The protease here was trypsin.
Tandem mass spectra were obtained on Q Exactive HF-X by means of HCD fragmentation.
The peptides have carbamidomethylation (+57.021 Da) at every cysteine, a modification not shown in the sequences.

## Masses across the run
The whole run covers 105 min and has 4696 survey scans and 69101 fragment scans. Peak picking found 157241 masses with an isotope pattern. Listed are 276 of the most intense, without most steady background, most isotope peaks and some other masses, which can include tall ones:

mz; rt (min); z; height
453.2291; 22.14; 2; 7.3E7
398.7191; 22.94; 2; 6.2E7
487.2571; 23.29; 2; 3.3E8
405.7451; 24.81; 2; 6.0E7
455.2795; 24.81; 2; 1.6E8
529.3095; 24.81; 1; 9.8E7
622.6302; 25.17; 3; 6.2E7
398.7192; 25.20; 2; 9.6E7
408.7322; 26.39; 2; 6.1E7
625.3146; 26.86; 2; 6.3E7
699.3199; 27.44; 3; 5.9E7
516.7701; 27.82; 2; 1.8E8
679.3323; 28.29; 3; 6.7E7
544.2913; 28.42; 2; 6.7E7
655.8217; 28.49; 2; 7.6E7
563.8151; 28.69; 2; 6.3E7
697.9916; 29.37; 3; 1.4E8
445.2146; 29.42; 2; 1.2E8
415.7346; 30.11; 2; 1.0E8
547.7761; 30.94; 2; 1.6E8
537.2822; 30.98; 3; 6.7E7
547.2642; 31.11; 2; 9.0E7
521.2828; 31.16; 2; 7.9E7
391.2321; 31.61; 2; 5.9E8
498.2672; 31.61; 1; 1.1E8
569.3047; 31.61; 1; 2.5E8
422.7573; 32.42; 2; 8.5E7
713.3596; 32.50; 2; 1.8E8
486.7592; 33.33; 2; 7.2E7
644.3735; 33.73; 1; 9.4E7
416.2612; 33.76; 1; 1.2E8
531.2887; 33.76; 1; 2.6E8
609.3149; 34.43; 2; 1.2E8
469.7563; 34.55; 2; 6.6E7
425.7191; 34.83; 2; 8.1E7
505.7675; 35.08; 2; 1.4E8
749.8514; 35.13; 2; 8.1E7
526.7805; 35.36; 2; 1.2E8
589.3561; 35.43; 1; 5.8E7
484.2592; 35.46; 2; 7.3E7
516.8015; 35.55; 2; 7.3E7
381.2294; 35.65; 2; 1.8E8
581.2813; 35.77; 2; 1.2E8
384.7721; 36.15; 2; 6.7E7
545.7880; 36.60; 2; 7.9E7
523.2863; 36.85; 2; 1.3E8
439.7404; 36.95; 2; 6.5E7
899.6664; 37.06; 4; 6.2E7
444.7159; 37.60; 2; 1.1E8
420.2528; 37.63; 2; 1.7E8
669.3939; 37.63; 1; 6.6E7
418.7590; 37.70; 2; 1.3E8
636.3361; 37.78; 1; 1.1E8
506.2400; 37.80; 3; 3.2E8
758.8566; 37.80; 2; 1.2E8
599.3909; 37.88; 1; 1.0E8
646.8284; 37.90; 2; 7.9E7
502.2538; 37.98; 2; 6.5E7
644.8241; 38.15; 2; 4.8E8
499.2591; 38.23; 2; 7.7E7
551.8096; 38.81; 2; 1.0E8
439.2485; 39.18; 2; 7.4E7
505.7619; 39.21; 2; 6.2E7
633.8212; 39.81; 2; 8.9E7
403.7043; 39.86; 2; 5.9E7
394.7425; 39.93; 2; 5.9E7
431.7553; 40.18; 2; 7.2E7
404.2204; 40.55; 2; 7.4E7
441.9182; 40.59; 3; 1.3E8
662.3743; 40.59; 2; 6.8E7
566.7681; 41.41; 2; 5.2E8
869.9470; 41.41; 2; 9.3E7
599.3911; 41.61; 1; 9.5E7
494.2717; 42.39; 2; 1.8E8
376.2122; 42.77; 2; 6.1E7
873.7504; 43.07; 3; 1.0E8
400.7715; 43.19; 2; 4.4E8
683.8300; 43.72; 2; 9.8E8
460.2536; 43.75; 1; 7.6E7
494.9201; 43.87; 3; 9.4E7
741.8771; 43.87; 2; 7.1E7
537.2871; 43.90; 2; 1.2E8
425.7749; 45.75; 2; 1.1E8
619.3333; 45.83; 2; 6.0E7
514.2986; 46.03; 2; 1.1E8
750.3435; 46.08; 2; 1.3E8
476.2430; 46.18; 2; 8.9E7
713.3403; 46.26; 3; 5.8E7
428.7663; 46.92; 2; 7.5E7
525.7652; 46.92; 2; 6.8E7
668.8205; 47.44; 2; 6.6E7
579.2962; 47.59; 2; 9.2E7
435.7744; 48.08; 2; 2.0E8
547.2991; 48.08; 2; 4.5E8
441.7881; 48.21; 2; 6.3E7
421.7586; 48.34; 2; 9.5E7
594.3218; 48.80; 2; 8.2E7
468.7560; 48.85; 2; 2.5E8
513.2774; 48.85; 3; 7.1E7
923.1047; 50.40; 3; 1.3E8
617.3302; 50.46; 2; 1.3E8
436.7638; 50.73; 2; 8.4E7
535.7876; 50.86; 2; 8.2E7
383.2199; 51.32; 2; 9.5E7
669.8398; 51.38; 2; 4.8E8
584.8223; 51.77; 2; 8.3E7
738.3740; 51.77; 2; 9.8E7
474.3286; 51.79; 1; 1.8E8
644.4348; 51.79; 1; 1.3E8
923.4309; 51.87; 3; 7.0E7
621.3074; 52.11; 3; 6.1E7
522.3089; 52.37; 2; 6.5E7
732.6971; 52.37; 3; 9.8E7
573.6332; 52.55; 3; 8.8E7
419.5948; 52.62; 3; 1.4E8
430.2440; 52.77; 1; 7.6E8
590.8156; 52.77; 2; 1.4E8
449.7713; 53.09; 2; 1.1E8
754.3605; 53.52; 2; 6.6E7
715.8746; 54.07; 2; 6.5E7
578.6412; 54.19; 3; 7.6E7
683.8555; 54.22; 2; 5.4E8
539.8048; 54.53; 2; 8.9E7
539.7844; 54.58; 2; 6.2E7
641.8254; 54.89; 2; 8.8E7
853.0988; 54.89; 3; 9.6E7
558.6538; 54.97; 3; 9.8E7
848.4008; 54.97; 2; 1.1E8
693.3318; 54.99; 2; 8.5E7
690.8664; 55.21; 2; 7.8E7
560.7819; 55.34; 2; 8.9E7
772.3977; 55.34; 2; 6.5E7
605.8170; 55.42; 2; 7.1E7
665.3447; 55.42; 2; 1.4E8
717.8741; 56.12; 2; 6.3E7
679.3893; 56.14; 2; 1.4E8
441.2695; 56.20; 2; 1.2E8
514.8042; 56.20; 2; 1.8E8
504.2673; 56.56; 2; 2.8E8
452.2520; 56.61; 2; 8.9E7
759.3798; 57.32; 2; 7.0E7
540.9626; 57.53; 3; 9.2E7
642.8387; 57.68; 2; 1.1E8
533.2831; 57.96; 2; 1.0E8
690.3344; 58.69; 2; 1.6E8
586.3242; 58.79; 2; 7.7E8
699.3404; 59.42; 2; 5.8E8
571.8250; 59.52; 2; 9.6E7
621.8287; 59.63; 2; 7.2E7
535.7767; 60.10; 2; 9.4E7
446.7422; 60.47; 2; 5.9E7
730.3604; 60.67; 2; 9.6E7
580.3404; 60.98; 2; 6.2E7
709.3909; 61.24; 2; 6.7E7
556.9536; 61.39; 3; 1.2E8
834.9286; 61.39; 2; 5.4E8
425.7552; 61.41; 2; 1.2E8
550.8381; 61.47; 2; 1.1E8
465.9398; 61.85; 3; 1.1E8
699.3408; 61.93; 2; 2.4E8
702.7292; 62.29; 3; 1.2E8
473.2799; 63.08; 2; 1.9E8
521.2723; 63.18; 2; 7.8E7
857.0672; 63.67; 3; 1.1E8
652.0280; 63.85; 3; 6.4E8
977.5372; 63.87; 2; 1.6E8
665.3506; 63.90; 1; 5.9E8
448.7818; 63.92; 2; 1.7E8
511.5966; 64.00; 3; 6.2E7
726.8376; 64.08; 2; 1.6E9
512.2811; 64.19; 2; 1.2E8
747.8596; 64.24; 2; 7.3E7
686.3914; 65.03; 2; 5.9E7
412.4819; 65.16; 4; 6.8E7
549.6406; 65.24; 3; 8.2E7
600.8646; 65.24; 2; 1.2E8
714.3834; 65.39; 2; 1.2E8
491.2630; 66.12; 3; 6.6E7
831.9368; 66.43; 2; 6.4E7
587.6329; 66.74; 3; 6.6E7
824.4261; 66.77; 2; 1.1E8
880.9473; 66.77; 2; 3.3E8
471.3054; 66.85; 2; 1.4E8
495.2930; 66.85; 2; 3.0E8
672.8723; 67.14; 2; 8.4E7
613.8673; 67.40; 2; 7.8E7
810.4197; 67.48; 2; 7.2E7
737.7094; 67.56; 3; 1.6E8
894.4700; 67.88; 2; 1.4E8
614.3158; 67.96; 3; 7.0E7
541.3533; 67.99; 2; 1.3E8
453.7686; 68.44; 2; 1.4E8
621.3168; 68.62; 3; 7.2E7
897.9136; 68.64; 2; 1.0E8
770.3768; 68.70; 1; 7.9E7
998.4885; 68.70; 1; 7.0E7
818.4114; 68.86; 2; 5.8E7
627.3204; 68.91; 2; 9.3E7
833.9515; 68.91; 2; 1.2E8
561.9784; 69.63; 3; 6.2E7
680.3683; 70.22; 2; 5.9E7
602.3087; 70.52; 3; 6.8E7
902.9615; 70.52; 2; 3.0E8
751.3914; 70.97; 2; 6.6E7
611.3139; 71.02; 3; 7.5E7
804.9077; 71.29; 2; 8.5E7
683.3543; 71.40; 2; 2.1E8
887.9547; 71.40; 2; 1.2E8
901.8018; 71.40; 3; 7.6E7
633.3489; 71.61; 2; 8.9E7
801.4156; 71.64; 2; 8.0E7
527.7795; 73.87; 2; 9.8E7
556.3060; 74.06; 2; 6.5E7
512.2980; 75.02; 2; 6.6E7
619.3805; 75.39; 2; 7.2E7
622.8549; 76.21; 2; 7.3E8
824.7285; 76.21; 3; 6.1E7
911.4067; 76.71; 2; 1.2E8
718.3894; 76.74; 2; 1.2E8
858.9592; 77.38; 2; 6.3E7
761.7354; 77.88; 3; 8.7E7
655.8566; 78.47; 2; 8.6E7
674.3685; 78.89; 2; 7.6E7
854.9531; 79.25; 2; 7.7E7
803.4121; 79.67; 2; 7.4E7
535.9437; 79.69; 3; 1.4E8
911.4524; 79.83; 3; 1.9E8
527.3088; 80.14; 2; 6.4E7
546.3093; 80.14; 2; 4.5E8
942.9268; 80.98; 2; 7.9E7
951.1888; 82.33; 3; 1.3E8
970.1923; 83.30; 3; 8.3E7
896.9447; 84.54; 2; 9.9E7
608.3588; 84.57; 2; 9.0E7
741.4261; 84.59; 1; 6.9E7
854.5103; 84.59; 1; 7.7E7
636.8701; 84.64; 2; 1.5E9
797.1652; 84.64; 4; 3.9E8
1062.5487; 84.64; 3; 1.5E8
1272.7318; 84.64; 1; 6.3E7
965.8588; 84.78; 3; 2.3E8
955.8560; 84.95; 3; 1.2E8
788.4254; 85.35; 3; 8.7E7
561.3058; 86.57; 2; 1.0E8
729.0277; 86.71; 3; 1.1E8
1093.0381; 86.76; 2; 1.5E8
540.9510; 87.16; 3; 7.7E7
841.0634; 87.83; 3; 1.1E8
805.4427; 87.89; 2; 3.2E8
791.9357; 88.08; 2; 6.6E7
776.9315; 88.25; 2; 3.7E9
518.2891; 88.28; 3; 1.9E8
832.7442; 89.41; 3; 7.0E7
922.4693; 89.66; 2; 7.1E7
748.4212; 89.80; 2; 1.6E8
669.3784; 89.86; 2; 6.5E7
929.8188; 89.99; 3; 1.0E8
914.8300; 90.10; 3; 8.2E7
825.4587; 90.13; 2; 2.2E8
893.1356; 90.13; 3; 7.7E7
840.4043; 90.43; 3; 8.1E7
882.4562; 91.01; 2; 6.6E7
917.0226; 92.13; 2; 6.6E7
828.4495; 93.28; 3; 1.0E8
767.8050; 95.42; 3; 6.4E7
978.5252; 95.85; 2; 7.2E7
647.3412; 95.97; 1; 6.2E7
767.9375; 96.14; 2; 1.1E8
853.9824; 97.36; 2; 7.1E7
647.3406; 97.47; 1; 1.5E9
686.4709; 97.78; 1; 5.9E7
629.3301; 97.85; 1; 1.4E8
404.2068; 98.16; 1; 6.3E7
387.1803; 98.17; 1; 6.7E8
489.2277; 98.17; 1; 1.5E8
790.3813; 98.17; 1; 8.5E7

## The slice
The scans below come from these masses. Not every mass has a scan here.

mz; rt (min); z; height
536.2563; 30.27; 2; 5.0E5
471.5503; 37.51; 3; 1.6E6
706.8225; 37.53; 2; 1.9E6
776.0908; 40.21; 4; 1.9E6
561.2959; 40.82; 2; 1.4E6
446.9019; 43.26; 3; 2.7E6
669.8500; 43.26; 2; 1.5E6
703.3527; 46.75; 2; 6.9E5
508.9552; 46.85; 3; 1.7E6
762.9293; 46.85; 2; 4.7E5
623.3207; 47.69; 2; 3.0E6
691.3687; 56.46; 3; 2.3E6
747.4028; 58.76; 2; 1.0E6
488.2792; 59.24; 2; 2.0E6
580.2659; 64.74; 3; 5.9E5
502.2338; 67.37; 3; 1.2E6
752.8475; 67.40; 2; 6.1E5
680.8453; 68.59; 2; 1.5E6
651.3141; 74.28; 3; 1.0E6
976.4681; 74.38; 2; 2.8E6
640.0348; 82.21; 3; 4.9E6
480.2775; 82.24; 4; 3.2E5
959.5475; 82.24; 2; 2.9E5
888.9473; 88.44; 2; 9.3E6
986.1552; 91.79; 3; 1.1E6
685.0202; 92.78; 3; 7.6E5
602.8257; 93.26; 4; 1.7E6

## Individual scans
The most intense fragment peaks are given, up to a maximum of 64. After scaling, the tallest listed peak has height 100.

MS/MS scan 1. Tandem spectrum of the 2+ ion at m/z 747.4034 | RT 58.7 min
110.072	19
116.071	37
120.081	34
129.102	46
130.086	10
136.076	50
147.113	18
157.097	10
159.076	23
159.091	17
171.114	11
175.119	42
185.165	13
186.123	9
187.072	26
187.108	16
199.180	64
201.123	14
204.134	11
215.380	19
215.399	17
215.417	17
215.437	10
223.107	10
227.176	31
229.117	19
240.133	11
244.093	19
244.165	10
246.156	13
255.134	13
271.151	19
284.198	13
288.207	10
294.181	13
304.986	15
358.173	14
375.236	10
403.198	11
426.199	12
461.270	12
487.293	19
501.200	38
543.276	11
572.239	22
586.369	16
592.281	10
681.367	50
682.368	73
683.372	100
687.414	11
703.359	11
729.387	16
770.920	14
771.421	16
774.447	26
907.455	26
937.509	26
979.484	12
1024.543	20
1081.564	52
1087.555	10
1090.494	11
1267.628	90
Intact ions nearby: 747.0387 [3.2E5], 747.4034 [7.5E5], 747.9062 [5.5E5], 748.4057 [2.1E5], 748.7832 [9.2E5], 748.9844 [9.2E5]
Annotation: 175.119 y1, 246.156 y2, 586.369 y5, 687.414 y6, 774.447 y7, 937.509 y8, 1024.543 y9, 1081.564 y10, 1267.628 y12, 227.176 b2, 284.198 b3, 199.180 a2, 244.093 internal GEG, 136.076 immonium Y
Ranked matches:
1. ILGEGSYSTVQLAR (confidence 0.99)

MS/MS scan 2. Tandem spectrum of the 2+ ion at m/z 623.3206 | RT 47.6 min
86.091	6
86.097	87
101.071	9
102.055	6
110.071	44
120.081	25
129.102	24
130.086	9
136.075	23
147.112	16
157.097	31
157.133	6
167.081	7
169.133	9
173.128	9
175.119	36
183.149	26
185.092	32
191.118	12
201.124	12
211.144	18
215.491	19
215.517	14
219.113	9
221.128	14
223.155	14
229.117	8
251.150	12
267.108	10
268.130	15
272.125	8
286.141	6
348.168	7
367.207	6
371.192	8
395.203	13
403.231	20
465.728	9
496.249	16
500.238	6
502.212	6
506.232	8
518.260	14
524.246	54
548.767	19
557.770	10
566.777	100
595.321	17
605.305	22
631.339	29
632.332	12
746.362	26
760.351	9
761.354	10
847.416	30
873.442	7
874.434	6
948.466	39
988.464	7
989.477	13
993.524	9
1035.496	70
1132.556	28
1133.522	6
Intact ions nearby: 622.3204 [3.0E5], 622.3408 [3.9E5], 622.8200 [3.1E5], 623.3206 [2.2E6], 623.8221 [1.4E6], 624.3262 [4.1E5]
Annotation: 175.119 y1, 403.231 y3, 518.260 y4, 631.339 y5, 746.362 y6, 847.416 y7, 948.466 y8, 1035.496 y9, 1132.556 y10, 566.777 y10++, 211.144 b2, 465.728 y8-H2O++, 557.770 y10-H2O++, 183.149 a2, 157.097 internal PS-CO, 167.081 internal PS-H2O, 185.092 internal PS, 201.124 internal DI-CO, 229.117 internal DI, 268.130 internal PST-H2O, 286.141 internal PST, 502.212 internal PSTTD, 86.097 immonium L/I, 102.055 immonium E
Ranked matches:
1. IPSTTDIDVER (confidence 0.99)

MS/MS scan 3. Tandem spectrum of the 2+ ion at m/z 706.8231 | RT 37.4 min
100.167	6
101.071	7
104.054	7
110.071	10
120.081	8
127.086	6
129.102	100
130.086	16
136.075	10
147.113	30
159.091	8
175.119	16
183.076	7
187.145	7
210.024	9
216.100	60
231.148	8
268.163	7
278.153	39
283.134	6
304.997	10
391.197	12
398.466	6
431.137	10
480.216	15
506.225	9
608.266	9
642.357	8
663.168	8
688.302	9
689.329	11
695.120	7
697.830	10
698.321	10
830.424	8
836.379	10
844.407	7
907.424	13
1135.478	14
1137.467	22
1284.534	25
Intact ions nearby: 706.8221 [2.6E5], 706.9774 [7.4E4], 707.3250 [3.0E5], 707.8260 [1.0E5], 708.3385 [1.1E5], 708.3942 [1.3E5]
Annotation: 147.113 y1, 278.153 y2, 480.216 y4, 608.266 y5, 836.379 y7, 907.424 y8, 1137.467 y10, 1284.534 y11, 391.197 b3, 506.225 b4, 1135.478 b10, 129.102 y1-H2O, 130.086 y1-NH3, 689.329 y6-H2O, 688.302 b6-H2O, 698.321 precursor-NH3++, 216.100 internal QS, 431.137 internal DDAE, 101.071 immonium Q, 104.054 immonium M, 120.081 immonium F
Ranked matches:
1. KFDDAEVQSDMK (confidence 0.99)

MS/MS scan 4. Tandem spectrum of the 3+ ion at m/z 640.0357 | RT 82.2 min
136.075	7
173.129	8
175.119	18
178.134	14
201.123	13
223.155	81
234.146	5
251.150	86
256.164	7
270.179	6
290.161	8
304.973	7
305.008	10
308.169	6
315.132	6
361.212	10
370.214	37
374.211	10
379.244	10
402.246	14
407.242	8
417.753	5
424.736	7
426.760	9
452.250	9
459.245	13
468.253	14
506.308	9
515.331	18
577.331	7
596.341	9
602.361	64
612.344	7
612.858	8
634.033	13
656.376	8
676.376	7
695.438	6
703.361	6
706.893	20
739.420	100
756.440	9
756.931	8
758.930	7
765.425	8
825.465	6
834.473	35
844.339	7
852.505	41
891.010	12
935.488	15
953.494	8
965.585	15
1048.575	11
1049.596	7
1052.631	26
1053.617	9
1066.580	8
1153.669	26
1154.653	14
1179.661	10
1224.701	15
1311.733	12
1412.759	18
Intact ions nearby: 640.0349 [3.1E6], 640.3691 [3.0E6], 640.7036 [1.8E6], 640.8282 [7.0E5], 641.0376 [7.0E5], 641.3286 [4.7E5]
Annotation: 175.119 y1, 402.246 y3, 515.331 y4, 602.361 y5, 739.420 y6, 370.214 y6++, 852.505 y7, 426.760 y7++, 965.585 y8, 1052.631 y9, 1153.669 y10, 577.331 y10++, 1224.701 y11, 612.858 y11++, 1311.733 y12, 656.376 y12++, 1412.759 y13, 706.893 y13++, 756.440 y14++, 834.473 y16++, 891.010 y17++, 251.150 b2, 308.169 b3, 407.242 b4, 506.308 b5, 765.425 b8, 953.494 b10, 1066.580 b11, 1179.661 b12, 758.930 b15++, 361.212 y6-H2O++, 417.753 y7-H2O++, 825.465 y16-H2O++, 290.161 b3-H2O, 676.376 b7-H2O, 374.211 b8-H2O++, 424.736 b9-H2O++, 935.488 b10-H2O, 468.253 b10-H2O++, 1048.575 b11-H2O, 223.155 a2, 379.244 a4, 634.033 precursor-H2O+++, 173.129 internal VT-CO, 201.123 internal VT, 256.164 internal GVV, 270.179 internal LGV
Ranked matches:
1. HLGVVTSATSLIHSLVQR (confidence 0.99)

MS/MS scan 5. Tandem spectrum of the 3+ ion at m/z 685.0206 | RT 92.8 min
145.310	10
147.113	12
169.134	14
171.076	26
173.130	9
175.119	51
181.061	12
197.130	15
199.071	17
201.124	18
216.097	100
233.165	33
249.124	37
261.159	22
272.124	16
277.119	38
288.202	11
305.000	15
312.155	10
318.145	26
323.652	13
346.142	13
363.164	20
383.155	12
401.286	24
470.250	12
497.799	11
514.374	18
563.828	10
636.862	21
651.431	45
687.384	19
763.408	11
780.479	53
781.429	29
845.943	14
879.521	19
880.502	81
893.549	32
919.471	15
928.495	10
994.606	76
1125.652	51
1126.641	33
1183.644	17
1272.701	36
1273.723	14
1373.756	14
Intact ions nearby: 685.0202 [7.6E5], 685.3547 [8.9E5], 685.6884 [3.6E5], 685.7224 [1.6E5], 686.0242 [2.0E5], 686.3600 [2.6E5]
Annotation: 175.119 y1, 288.202 y2, 401.286 y3, 514.374 y4, 651.431 y5, 780.479 y6, 893.549 y7, 994.606 y8, 497.799 y8++, 1125.652 y9, 1272.701 y10, 636.862 y10++, 1373.756 y11, 687.384 y11++, 781.429 y13++, 845.943 y14++, 919.471 y15++, 216.097 b2, 363.164 b3, 199.071 b2-NH3, 346.142 b3-NH3, 249.124 internal TF, 277.119 internal FE
Ranked matches:
1. TNFESTTFMTLEHIIIR (confidence 0.75)

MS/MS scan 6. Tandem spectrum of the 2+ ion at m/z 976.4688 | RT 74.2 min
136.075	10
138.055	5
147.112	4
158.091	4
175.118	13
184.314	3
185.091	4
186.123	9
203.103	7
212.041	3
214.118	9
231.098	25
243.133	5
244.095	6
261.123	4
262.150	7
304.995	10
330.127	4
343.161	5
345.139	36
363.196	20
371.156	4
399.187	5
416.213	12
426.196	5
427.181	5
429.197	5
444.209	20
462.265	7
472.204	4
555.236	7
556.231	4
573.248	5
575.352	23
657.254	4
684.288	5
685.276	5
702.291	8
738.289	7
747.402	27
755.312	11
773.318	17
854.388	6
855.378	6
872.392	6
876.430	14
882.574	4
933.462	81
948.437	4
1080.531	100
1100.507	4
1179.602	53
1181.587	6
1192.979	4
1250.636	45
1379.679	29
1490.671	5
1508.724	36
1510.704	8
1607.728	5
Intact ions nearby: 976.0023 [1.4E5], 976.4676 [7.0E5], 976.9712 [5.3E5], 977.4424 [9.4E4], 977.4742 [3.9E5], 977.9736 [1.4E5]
Annotation: 175.118 y1, 262.150 y2, 363.196 y3, 462.265 y4, 575.352 y5, 747.402 y7, 876.430 y8, 933.462 y9, 1080.531 y10, 1179.602 y11, 1250.636 y12, 1379.679 y13, 1508.724 y14, 231.098 b2, 345.139 b3, 444.209 b4, 573.248 b5, 702.291 b6, 773.318 b7, 872.392 b8, 1490.671 b14, 158.091 y1-NH3, 426.196 b4-H2O, 427.181 b4-NH3, 555.236 b5-H2O, 556.231 b5-NH3, 684.288 b6-H2O, 685.276 b6-NH3, 755.312 b7-H2O, 854.388 b8-H2O, 855.378 b8-NH3, 203.103 a2, 416.213 a4, 186.123 internal NV-CO, 214.118 internal NV, 330.127 internal EEA, 343.161 internal ENV, 429.197 internal VEEA, 472.204 internal ENVE
Ranked matches:
1. TENVEEAVFGEGDLVTSR (confidence 0.99)

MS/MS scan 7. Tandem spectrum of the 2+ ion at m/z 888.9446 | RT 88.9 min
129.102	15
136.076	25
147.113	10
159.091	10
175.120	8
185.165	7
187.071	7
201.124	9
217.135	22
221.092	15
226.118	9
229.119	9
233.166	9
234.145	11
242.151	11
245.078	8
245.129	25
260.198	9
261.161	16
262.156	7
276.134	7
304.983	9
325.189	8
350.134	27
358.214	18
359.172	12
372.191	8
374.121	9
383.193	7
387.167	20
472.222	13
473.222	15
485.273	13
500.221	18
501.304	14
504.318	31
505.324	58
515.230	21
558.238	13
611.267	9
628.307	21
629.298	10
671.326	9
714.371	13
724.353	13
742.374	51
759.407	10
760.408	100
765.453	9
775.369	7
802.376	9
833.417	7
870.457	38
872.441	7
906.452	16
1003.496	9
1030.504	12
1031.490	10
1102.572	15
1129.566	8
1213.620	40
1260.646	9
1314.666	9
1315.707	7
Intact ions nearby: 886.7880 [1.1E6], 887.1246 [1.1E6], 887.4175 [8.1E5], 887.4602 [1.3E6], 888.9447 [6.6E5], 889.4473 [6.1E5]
Annotation: 147.113 y1, 234.145 y2, 742.374 y6, 1003.496 y8, 1213.620 y10, 1314.666 y11, 714.371 y12++, 221.092 b2, 350.134 b3, 129.102 y1-H2O, 325.189 internal PLN, 359.172 internal NFP, 136.076 immonium Y
Ranked matches:
1. YGELTPLNFPTYFSK (confidence 0.99)

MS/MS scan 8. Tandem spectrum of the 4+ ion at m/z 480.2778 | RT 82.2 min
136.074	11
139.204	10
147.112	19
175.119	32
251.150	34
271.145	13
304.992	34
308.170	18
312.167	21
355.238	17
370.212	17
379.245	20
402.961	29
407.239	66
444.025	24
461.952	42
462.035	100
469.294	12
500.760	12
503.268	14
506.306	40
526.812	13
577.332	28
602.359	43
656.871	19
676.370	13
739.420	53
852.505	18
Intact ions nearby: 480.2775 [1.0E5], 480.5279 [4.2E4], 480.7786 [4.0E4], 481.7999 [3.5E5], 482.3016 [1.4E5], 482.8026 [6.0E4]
Same neutral mass as scan 4, in a different charge state and at about the same time. Shared peaks include that scan's b4, b5, y1, y5, y6, y6++, y7 and y10++.
Annotation: 175.119 y1, 602.359 y5, 739.420 y6, 370.212 y6++, 852.505 y7, 526.812 y9++, 577.332 y10++, 251.150 b2, 308.170 b3, 407.239 b4, 506.306 b5, 676.370 b7-H2O, 379.245 a4
Ranked matches:
1. HLGVVTSATSLIHSLVQR (confidence 0.99)

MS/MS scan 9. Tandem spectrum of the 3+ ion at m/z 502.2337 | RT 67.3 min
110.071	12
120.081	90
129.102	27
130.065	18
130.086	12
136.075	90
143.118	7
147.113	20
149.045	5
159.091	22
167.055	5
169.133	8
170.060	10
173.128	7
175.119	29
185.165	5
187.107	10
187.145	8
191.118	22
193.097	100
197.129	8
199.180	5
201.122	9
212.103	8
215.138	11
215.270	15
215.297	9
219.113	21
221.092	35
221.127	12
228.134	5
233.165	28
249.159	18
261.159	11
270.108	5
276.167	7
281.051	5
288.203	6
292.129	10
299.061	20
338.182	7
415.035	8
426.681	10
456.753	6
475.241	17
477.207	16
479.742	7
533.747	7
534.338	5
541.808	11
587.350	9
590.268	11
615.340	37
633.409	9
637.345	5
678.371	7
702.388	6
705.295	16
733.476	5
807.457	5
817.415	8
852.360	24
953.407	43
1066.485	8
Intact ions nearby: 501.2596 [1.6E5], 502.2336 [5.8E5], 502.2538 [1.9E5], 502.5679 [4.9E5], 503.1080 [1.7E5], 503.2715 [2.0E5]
Annotation: 175.119 y1, 338.182 y2, 475.241 y3, 590.268 y4, 705.295 y5, 852.360 y6, 426.681 y6++, 953.407 y7, 477.207 y7++, 1066.485 y8, 533.747 y8++, 221.092 b2, 292.129 b3, 193.097 a2, 187.145 internal IT-CO, 191.118 internal AF-CO, 197.129 internal IT-H2O, 215.138 internal IT, 219.113 internal AF, 233.165 internal FI-CO, 261.159 internal FI, 110.071 immonium H, 120.081 immonium F, 136.075 immonium Y
Ranked matches:
1. GYAFITFDDHYR (confidence 0.99)

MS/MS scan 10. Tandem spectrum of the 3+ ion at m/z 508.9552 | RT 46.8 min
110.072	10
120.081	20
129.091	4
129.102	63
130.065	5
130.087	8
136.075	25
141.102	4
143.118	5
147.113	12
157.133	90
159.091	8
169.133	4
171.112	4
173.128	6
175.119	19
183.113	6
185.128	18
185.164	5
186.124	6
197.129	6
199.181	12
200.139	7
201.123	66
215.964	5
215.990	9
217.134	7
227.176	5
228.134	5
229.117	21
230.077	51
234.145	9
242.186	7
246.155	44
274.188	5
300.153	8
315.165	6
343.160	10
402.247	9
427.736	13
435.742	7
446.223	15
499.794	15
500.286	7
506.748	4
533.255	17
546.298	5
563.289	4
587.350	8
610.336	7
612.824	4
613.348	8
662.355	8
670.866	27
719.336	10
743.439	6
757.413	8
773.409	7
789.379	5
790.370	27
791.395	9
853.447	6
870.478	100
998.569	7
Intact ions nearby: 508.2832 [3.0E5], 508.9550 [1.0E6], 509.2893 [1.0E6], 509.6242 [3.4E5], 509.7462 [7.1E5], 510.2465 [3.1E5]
Annotation: 175.119 y1, 274.188 y2, 402.247 y3, 870.478 y8, 435.742 y8++, 998.569 y9, 499.794 y9++, 613.348 y11++, 670.866 y12++, 185.128 b2, 300.153 b3, 853.447 y8-NH3, 662.355 y12-NH3++, 157.133 a2, 343.160 internal IDN
Ranked matches:
1. AIDNIKPSGNLQVR (confidence 0.99)

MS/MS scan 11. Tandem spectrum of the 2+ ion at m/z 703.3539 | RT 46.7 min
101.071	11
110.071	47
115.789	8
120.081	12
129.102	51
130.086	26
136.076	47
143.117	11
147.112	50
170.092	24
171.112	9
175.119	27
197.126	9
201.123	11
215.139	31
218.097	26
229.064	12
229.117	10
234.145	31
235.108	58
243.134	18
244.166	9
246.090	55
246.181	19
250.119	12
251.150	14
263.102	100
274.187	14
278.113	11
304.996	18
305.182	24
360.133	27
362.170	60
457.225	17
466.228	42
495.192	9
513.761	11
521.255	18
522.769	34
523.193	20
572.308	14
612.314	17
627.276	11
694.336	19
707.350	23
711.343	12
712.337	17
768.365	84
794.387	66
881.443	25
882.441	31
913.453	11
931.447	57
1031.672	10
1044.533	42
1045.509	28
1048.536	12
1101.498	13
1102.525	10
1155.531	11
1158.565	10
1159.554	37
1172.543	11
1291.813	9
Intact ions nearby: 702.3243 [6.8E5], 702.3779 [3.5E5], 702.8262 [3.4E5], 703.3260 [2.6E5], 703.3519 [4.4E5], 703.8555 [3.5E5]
Annotation: 147.112 y1, 234.145 y2, 305.182 y3, 521.255 y5, 707.350 y7, 794.387 y8, 931.447 y9, 466.228 y9++, 1044.533 y10, 522.769 y10++, 572.308 y11++, 263.102 b2, 362.170 b3, 612.314 b5, 129.102 y1-H2O, 130.086 y1-NH3, 457.225 y9-H2O++, 513.761 y10-H2O++, 768.365 b7-H2O, 235.108 a2, 201.123 internal VT, 251.150 internal LH, 110.071 immonium H, 120.081 immonium F
Ranked matches:
1. DFVLHSSVTDASK (confidence 0.99)

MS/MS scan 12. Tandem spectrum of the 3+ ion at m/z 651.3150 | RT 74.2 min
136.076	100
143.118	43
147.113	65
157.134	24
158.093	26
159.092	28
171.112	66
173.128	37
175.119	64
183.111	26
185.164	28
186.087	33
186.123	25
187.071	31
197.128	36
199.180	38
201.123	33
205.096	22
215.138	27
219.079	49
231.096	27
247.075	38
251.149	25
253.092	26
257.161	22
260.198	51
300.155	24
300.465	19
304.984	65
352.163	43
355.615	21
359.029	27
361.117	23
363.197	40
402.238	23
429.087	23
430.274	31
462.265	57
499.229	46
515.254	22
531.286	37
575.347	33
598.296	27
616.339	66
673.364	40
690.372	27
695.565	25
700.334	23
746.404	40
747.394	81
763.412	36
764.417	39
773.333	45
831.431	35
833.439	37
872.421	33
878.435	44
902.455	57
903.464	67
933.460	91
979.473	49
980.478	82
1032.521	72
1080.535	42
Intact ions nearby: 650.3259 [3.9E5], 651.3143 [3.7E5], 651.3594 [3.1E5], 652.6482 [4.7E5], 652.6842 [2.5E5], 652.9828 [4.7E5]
The same neutral mass as scan 6, in a different charge state and at about the same time. Shared peaks include that scan's b7, y1, y3, y4, y5, y7, y9 and y10.
Annotation: 175.119 y1, 363.197 y3, 462.265 y4, 575.347 y5, 690.372 y6, 747.394 y7, 933.460 y9, 1080.535 y10, 231.096 b2, 773.333 b7, 158.093 y1-NH3, 300.155 internal EAV
Ranked matches:
1. TENVEEAVFGEGDLVTSR (confidence 0.99)

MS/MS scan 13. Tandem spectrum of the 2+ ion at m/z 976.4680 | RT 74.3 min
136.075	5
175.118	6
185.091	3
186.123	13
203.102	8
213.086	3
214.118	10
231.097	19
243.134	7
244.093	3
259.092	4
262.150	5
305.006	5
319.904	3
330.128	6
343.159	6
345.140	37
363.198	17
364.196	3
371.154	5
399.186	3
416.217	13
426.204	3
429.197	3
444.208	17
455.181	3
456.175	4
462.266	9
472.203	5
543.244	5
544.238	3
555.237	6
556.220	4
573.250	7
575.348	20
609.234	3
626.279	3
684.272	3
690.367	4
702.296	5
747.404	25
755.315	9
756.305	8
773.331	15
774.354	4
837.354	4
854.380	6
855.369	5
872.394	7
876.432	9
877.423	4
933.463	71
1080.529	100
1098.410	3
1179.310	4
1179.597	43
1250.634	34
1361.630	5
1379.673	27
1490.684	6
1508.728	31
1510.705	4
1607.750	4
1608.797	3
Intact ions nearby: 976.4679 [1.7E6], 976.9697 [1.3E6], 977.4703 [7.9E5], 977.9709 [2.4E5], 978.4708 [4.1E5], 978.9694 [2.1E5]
The same precursor as scan 6 and at about the same time. Shared peaks include scan 6's y7, y8, y9, y10, y11, y12, y13 and y14.
Annotation: 175.118 y1, 262.150 y2, 363.198 y3, 462.266 y4, 575.348 y5, 690.367 y6, 747.404 y7, 876.432 y8, 933.463 y9, 1080.529 y10, 1179.597 y11, 1250.634 y12, 1379.673 y13, 1508.728 y14, 231.097 b2, 345.140 b3, 444.208 b4, 573.250 b5, 702.296 b6, 773.331 b7, 872.394 b8, 213.086 b2-H2O, 555.237 b5-H2O, 556.220 b5-NH3, 755.315 b7-H2O, 756.305 b7-NH3, 854.380 b8-H2O, 855.369 b8-NH3, 203.102 a2, 186.123 internal NV-CO, 214.118 internal NV, 244.093 internal EN, 259.092 internal EE, 330.128 internal EEA, 343.159 internal ENV, 429.197 internal VEEA, 472.203 internal ENVE
Ranked matches:
1. TENVEEAVFGEGDLVTSR (confidence 0.99)

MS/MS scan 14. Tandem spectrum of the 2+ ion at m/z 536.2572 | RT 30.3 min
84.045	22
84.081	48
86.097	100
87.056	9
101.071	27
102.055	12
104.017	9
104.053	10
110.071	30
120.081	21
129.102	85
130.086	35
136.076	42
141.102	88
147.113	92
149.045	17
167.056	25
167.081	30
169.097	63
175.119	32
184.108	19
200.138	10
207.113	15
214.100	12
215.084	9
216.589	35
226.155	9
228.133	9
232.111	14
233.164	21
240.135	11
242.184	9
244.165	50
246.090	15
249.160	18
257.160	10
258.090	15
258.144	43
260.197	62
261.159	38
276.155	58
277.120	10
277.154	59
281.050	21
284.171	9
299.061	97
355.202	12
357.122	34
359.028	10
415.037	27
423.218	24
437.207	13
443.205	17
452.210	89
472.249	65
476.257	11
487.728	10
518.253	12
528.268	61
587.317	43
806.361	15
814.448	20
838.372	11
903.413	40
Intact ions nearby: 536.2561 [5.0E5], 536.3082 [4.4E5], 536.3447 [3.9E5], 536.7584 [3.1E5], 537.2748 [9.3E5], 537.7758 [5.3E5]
Annotation: 147.113 y1, 284.171 y2, 806.361 y6, 903.413 y7, 452.210 y7++, 487.728 y8++, 169.097 b2, 129.102 y1-H2O, 130.086 y1-NH3, 141.102 a2, 84.045 immonium Q-NH3, 84.081 immonium K-NH3, 101.071 immonium Q, 110.071 immonium H, 136.076 immonium Y
Ranked matches:
1. PAPCQYAHK (confidence 0.99)

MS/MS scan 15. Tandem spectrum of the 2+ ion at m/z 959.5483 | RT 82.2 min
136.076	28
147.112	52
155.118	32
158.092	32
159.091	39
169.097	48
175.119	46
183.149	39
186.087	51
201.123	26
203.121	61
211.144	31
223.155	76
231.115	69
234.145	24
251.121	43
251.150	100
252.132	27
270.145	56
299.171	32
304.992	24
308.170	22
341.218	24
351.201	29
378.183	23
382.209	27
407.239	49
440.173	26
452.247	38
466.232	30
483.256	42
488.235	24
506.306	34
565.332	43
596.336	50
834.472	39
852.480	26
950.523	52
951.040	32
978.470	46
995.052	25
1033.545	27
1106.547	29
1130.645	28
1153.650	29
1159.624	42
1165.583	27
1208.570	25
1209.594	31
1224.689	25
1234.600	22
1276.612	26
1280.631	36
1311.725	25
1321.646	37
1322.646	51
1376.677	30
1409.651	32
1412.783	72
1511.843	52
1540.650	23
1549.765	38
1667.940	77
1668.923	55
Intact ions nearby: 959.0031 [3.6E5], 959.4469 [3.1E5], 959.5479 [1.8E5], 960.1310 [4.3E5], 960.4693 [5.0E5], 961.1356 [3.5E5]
Same neutral mass as scan 8, at another charge and at about the same time. Shared peaks include scan 8's b2, b3, b4, b5 and y1.
Annotation: 175.119 y1, 1153.650 y10, 1224.689 y11, 1311.725 y12, 1412.783 y13, 1511.843 y14, 1667.940 y16, 834.472 y16++, 251.150 b2, 308.170 b3, 407.239 b4, 506.306 b5, 158.092 y1-NH3, 223.155 a2, 951.040 precursor-NH3++, 341.218 internal LVQ
Ranked matches:
1. HLGVVTSATSLIHSLVQR (confidence 0.90)

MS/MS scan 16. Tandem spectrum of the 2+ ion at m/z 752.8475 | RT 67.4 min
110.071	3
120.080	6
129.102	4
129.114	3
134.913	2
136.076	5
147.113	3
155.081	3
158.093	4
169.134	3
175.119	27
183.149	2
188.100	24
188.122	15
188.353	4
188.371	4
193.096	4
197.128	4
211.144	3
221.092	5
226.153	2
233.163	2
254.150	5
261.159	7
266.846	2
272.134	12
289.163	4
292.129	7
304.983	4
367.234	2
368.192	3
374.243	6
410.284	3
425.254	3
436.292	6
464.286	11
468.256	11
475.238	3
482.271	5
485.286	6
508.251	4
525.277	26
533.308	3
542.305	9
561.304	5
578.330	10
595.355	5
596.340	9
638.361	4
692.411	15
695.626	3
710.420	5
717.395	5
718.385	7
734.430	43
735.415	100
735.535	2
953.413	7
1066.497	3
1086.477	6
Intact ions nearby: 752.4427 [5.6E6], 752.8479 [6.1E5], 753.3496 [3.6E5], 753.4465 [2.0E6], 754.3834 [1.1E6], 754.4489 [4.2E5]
The same neutral mass as scan 9, at another charge and at about the same time. Shared peaks include scan 9's b2, b3, y1, y3, y7 and y8.
Annotation: 175.119 y1, 475.238 y3, 953.413 y7, 1066.497 y8, 221.092 b2, 292.129 b3, 158.093 y1-NH3, 193.096 a2, 110.071 immonium H, 120.080 immonium F, 129.114 immonium R, 136.076 immonium Y
Ranked matches:
1. GYAFITFDDHYR (confidence 0.70)

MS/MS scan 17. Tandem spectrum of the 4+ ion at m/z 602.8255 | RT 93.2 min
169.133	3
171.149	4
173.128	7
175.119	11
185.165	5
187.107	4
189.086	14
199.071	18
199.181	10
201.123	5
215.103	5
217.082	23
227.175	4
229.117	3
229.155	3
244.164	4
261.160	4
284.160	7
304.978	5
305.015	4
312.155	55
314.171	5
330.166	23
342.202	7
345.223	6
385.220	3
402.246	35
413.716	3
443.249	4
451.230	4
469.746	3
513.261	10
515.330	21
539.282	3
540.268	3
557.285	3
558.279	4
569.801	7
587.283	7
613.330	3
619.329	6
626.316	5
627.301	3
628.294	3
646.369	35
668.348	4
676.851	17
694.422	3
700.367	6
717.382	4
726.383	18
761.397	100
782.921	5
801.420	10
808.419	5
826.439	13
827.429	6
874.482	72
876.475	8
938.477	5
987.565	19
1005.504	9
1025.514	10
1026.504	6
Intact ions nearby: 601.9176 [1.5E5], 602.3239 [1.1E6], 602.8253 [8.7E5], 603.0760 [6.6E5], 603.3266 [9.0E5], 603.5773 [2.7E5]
Annotation: 175.119 y1, 587.283 y5, 700.367 y6, 801.420 y7, 938.477 y8, 469.746 y8++, 1025.514 y9, 513.261 y9++, 569.801 y10++, 619.329 y11++, 676.851 y12++, 726.383 y13++, 782.921 y14++, 826.439 y15++, 557.285 b5, 668.348 y12-NH3++, 717.382 y13-H2O++, 874.482 y16-NH3++, 539.282 b5-H2O, 540.268 b5-NH3, 626.316 b6-H2O, 627.301 b6-NH3, 827.429 b8-NH3, 314.171 internal VDV
Ranked matches:
1. QLVDTSLSIVDVISHTLSTSHR (confidence 0.99)

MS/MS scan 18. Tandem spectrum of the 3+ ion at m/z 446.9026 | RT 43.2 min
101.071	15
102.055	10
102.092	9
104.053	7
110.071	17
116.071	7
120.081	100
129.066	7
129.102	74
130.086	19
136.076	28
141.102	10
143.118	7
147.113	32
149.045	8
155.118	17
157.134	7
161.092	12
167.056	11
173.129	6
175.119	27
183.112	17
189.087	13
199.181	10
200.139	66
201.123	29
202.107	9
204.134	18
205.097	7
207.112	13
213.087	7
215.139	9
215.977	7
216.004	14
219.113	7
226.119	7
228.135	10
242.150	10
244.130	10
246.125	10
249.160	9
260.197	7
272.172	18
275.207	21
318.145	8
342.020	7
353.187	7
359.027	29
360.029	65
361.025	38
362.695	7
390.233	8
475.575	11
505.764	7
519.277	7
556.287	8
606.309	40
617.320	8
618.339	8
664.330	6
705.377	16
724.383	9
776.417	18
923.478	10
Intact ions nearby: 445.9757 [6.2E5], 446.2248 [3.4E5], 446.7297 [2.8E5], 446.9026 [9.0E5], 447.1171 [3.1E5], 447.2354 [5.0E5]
Annotation: 147.113 y1, 204.134 y2, 390.233 y4, 519.277 y5, 923.478 y8, 505.764 y9++, 129.102 y1-H2O, 130.086 y1-NH3, 776.417 y7-H2O, 143.118 a2, 226.119 internal VSG-H2O, 244.130 internal VSG, 102.055 immonium E, 120.081 immonium F
Ranked matches:
1. LGSASEFKEVSGK (confidence 0.95)

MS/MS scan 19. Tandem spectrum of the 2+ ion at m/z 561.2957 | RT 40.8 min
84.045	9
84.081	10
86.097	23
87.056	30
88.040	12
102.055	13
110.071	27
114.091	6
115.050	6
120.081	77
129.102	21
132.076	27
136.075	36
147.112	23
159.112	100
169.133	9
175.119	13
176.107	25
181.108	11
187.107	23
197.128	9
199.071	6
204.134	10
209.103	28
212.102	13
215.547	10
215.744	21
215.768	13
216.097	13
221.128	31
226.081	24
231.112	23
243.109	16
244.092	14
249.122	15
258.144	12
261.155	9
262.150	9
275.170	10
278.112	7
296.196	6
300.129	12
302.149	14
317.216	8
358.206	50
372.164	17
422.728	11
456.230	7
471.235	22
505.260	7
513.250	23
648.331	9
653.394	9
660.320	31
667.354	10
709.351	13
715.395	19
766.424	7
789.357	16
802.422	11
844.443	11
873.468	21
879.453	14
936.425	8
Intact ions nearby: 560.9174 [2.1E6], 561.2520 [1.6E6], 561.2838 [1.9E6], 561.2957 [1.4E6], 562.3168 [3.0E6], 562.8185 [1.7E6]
Annotation: 147.112 y1, 505.260 y4, 715.395 y6, 358.206 y6++, 802.422 y7, 873.468 y8, 249.122 b2, 129.102 y1-H2O, 231.112 b2-H2O, 302.149 b3-H2O, 221.128 a2, 84.045 immonium E-H2O, 84.081 immonium K-NH3, 86.097 immonium L/I, 102.055 immonium E, 120.081 immonium F
Ranked matches:
1. FTASPIQETK (confidence 0.99)

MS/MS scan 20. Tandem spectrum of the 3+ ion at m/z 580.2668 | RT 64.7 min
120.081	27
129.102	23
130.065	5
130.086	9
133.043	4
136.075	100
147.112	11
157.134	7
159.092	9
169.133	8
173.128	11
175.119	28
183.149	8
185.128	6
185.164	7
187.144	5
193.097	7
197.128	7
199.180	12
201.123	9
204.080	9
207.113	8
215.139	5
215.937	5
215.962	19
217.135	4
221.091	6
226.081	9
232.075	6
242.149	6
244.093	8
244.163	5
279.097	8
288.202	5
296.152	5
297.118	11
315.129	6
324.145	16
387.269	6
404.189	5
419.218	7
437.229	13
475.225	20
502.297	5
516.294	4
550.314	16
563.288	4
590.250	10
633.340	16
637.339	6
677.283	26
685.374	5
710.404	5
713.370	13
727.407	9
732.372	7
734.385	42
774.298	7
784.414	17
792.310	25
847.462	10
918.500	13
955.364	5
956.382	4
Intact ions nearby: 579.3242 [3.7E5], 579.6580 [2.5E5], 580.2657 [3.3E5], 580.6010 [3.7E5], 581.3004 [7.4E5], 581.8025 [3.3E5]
Annotation: 175.119 y1, 404.189 y3, 475.225 y4, 590.250 y5, 677.283 y6, 792.310 y7, 955.364 y8, 324.145 b2, 437.229 b3, 550.314 b4, 713.370 b5, 784.414 b6, 774.298 y7-H2O, 419.218 b3-H2O, 296.152 a2, 279.097 internal YD, 136.075 immonium Y, 159.092 immonium W
Ranked matches:
1. HWLLYAYDSDANDR (confidence 0.99)

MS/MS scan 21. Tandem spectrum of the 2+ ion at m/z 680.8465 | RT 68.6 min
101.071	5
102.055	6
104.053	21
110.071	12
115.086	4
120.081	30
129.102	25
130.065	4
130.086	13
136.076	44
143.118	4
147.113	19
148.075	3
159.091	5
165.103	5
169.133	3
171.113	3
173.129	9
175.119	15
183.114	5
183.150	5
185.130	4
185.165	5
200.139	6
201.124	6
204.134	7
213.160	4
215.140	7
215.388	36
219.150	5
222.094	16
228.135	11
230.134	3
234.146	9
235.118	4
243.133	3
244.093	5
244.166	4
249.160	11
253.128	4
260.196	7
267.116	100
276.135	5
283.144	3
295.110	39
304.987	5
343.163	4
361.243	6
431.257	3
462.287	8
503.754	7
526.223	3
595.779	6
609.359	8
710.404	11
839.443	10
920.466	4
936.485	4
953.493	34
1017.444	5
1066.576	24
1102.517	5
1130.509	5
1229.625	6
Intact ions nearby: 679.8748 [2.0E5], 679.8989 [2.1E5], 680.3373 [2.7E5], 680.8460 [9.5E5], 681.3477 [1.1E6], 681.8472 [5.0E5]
Annotation: 147.113 y1, 260.196 y2, 361.243 y3, 462.287 y4, 609.359 y5, 710.404 y6, 839.443 y7, 953.493 y8, 1066.576 y9, 1229.625 y10, 295.110 b2, 129.102 y1-H2O, 130.086 y1-NH3, 267.116 a2, 200.139 internal LN-CO, 215.140 internal TL, 228.135 internal LN, 244.093 internal NE, 102.055 immonium E, 104.053 immonium M, 120.081 immonium F, 136.076 immonium Y
Ranked matches:
1. MYLNETFTTLK (confidence 0.99)

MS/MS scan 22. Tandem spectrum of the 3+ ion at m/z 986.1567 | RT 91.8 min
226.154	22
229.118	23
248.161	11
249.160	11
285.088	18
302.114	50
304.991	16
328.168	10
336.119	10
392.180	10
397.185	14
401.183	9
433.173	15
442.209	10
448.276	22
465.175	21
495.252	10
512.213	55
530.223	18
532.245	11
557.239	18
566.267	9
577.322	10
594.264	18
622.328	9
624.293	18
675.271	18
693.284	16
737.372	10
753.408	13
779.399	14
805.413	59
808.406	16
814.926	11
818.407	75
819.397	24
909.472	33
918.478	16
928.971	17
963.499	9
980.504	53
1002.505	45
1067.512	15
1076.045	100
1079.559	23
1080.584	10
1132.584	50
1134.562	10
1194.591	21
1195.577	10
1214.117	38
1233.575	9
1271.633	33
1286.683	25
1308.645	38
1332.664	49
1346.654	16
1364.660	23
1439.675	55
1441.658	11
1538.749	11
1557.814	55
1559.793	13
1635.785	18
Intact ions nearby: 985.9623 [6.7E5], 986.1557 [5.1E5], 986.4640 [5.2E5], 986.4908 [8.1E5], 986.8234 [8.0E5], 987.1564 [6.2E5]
Annotation: 248.161 y2, 448.276 y4, 577.322 y5, 805.413 y7, 918.478 y8, 1134.562 y10, 1332.664 y12, 1557.814 y14, 779.399 y14++, 814.926 y15++, 928.971 y17++, 1002.505 y18++, 1076.045 y19++, 1132.584 y20++, 1214.117 y21++, 1271.633 y22++, 1364.660 y23++, 229.118 b2, 530.223 b4, 693.284 b5, 397.185 b3-H2O, 512.213 b4-H2O, 675.271 b5-H2O, 1067.512 b18-H2O++, 1346.654 b23-NH3++, 226.154 internal PK, 302.114 internal WD, 392.180 internal DYI, 401.183 internal VWD, 465.175 internal WDY
Ranked matches:
1. EVWDYIFFNNAPKPTTDIPMESLTK (confidence 0.99)

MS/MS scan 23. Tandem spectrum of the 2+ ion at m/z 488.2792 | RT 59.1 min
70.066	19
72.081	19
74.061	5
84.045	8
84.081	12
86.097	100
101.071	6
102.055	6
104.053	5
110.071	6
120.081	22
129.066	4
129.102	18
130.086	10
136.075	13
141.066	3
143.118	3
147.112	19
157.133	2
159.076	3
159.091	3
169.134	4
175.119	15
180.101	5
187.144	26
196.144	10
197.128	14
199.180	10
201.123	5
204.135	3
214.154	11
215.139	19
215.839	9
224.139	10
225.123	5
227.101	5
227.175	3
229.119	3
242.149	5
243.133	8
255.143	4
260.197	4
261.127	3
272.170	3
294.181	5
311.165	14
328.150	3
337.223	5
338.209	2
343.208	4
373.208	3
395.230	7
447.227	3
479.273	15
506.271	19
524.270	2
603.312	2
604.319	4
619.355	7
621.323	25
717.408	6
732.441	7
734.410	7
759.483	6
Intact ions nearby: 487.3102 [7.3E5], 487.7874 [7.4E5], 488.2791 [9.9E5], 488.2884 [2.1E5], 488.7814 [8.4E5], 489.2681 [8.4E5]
Annotation: 147.112 y1, 294.181 y2, 395.230 y3, 524.270 y4, 621.323 y5, 311.165 y5++, 734.410 y6, 242.149 b2, 129.102 y1-H2O, 130.086 y1-NH3, 603.312 y5-H2O, 224.139 b2-H2O, 225.123 b2-NH3, 337.223 b3-H2O, 338.209 b3-NH3, 101.071 a1, 214.154 a2, 479.273 precursor-H2O++, 199.180 internal LL-CO, 227.101 internal PE, 227.175 internal LL, 328.150 internal PET, 70.066 immonium P, 74.061 immonium T, 84.045 immonium E-H2O, 84.081 immonium K-NH3, 86.097 immonium L/I, 102.055 immonium E, 120.081 immonium F
Ranked matches:
1. QLLPETFK (confidence 0.95)

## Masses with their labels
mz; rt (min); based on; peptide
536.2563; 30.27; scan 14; PAPCQYAHK
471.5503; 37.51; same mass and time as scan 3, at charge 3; KFDDAEVQSDMK
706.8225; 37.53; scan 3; KFDDAEVQSDMK
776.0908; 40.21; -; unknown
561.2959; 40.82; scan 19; FTASPIQETK
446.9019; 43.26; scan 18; LGSASEFKEVSGK
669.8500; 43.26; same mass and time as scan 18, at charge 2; LGSASEFKEVSGK
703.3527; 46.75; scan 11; DFVLHSSVTDASK
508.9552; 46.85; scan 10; AIDNIKPSGNLQVR
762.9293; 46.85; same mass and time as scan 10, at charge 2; AIDNIKPSGNLQVR
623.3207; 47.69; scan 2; IPSTTDIDVER
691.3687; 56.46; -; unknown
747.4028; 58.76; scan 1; ILGEGSYSTVQLAR
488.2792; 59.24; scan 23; QLLPETFK
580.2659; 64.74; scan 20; HWLLYAYDSDANDR
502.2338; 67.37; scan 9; GYAFITFDDHYR
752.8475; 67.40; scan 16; GYAFITFDDHYR (uncertain)
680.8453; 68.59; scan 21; MYLNETFTTLK
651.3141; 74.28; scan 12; TENVEEAVFGEGDLVTSR
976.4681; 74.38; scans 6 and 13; TENVEEAVFGEGDLVTSR
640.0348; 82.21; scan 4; HLGVVTSATSLIHSLVQR
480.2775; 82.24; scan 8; HLGVVTSATSLIHSLVQR
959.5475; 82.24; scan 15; HLGVVTSATSLIHSLVQR
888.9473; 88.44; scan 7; YGELTPLNFPTYFSK
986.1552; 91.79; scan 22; EVWDYIFFNNAPKPTTDIPMESLTK
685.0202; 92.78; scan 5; TNFESTTFMTLEHIIIR (uncertain)
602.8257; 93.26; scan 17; QLVDTSLSIVDVISHTLSTSHR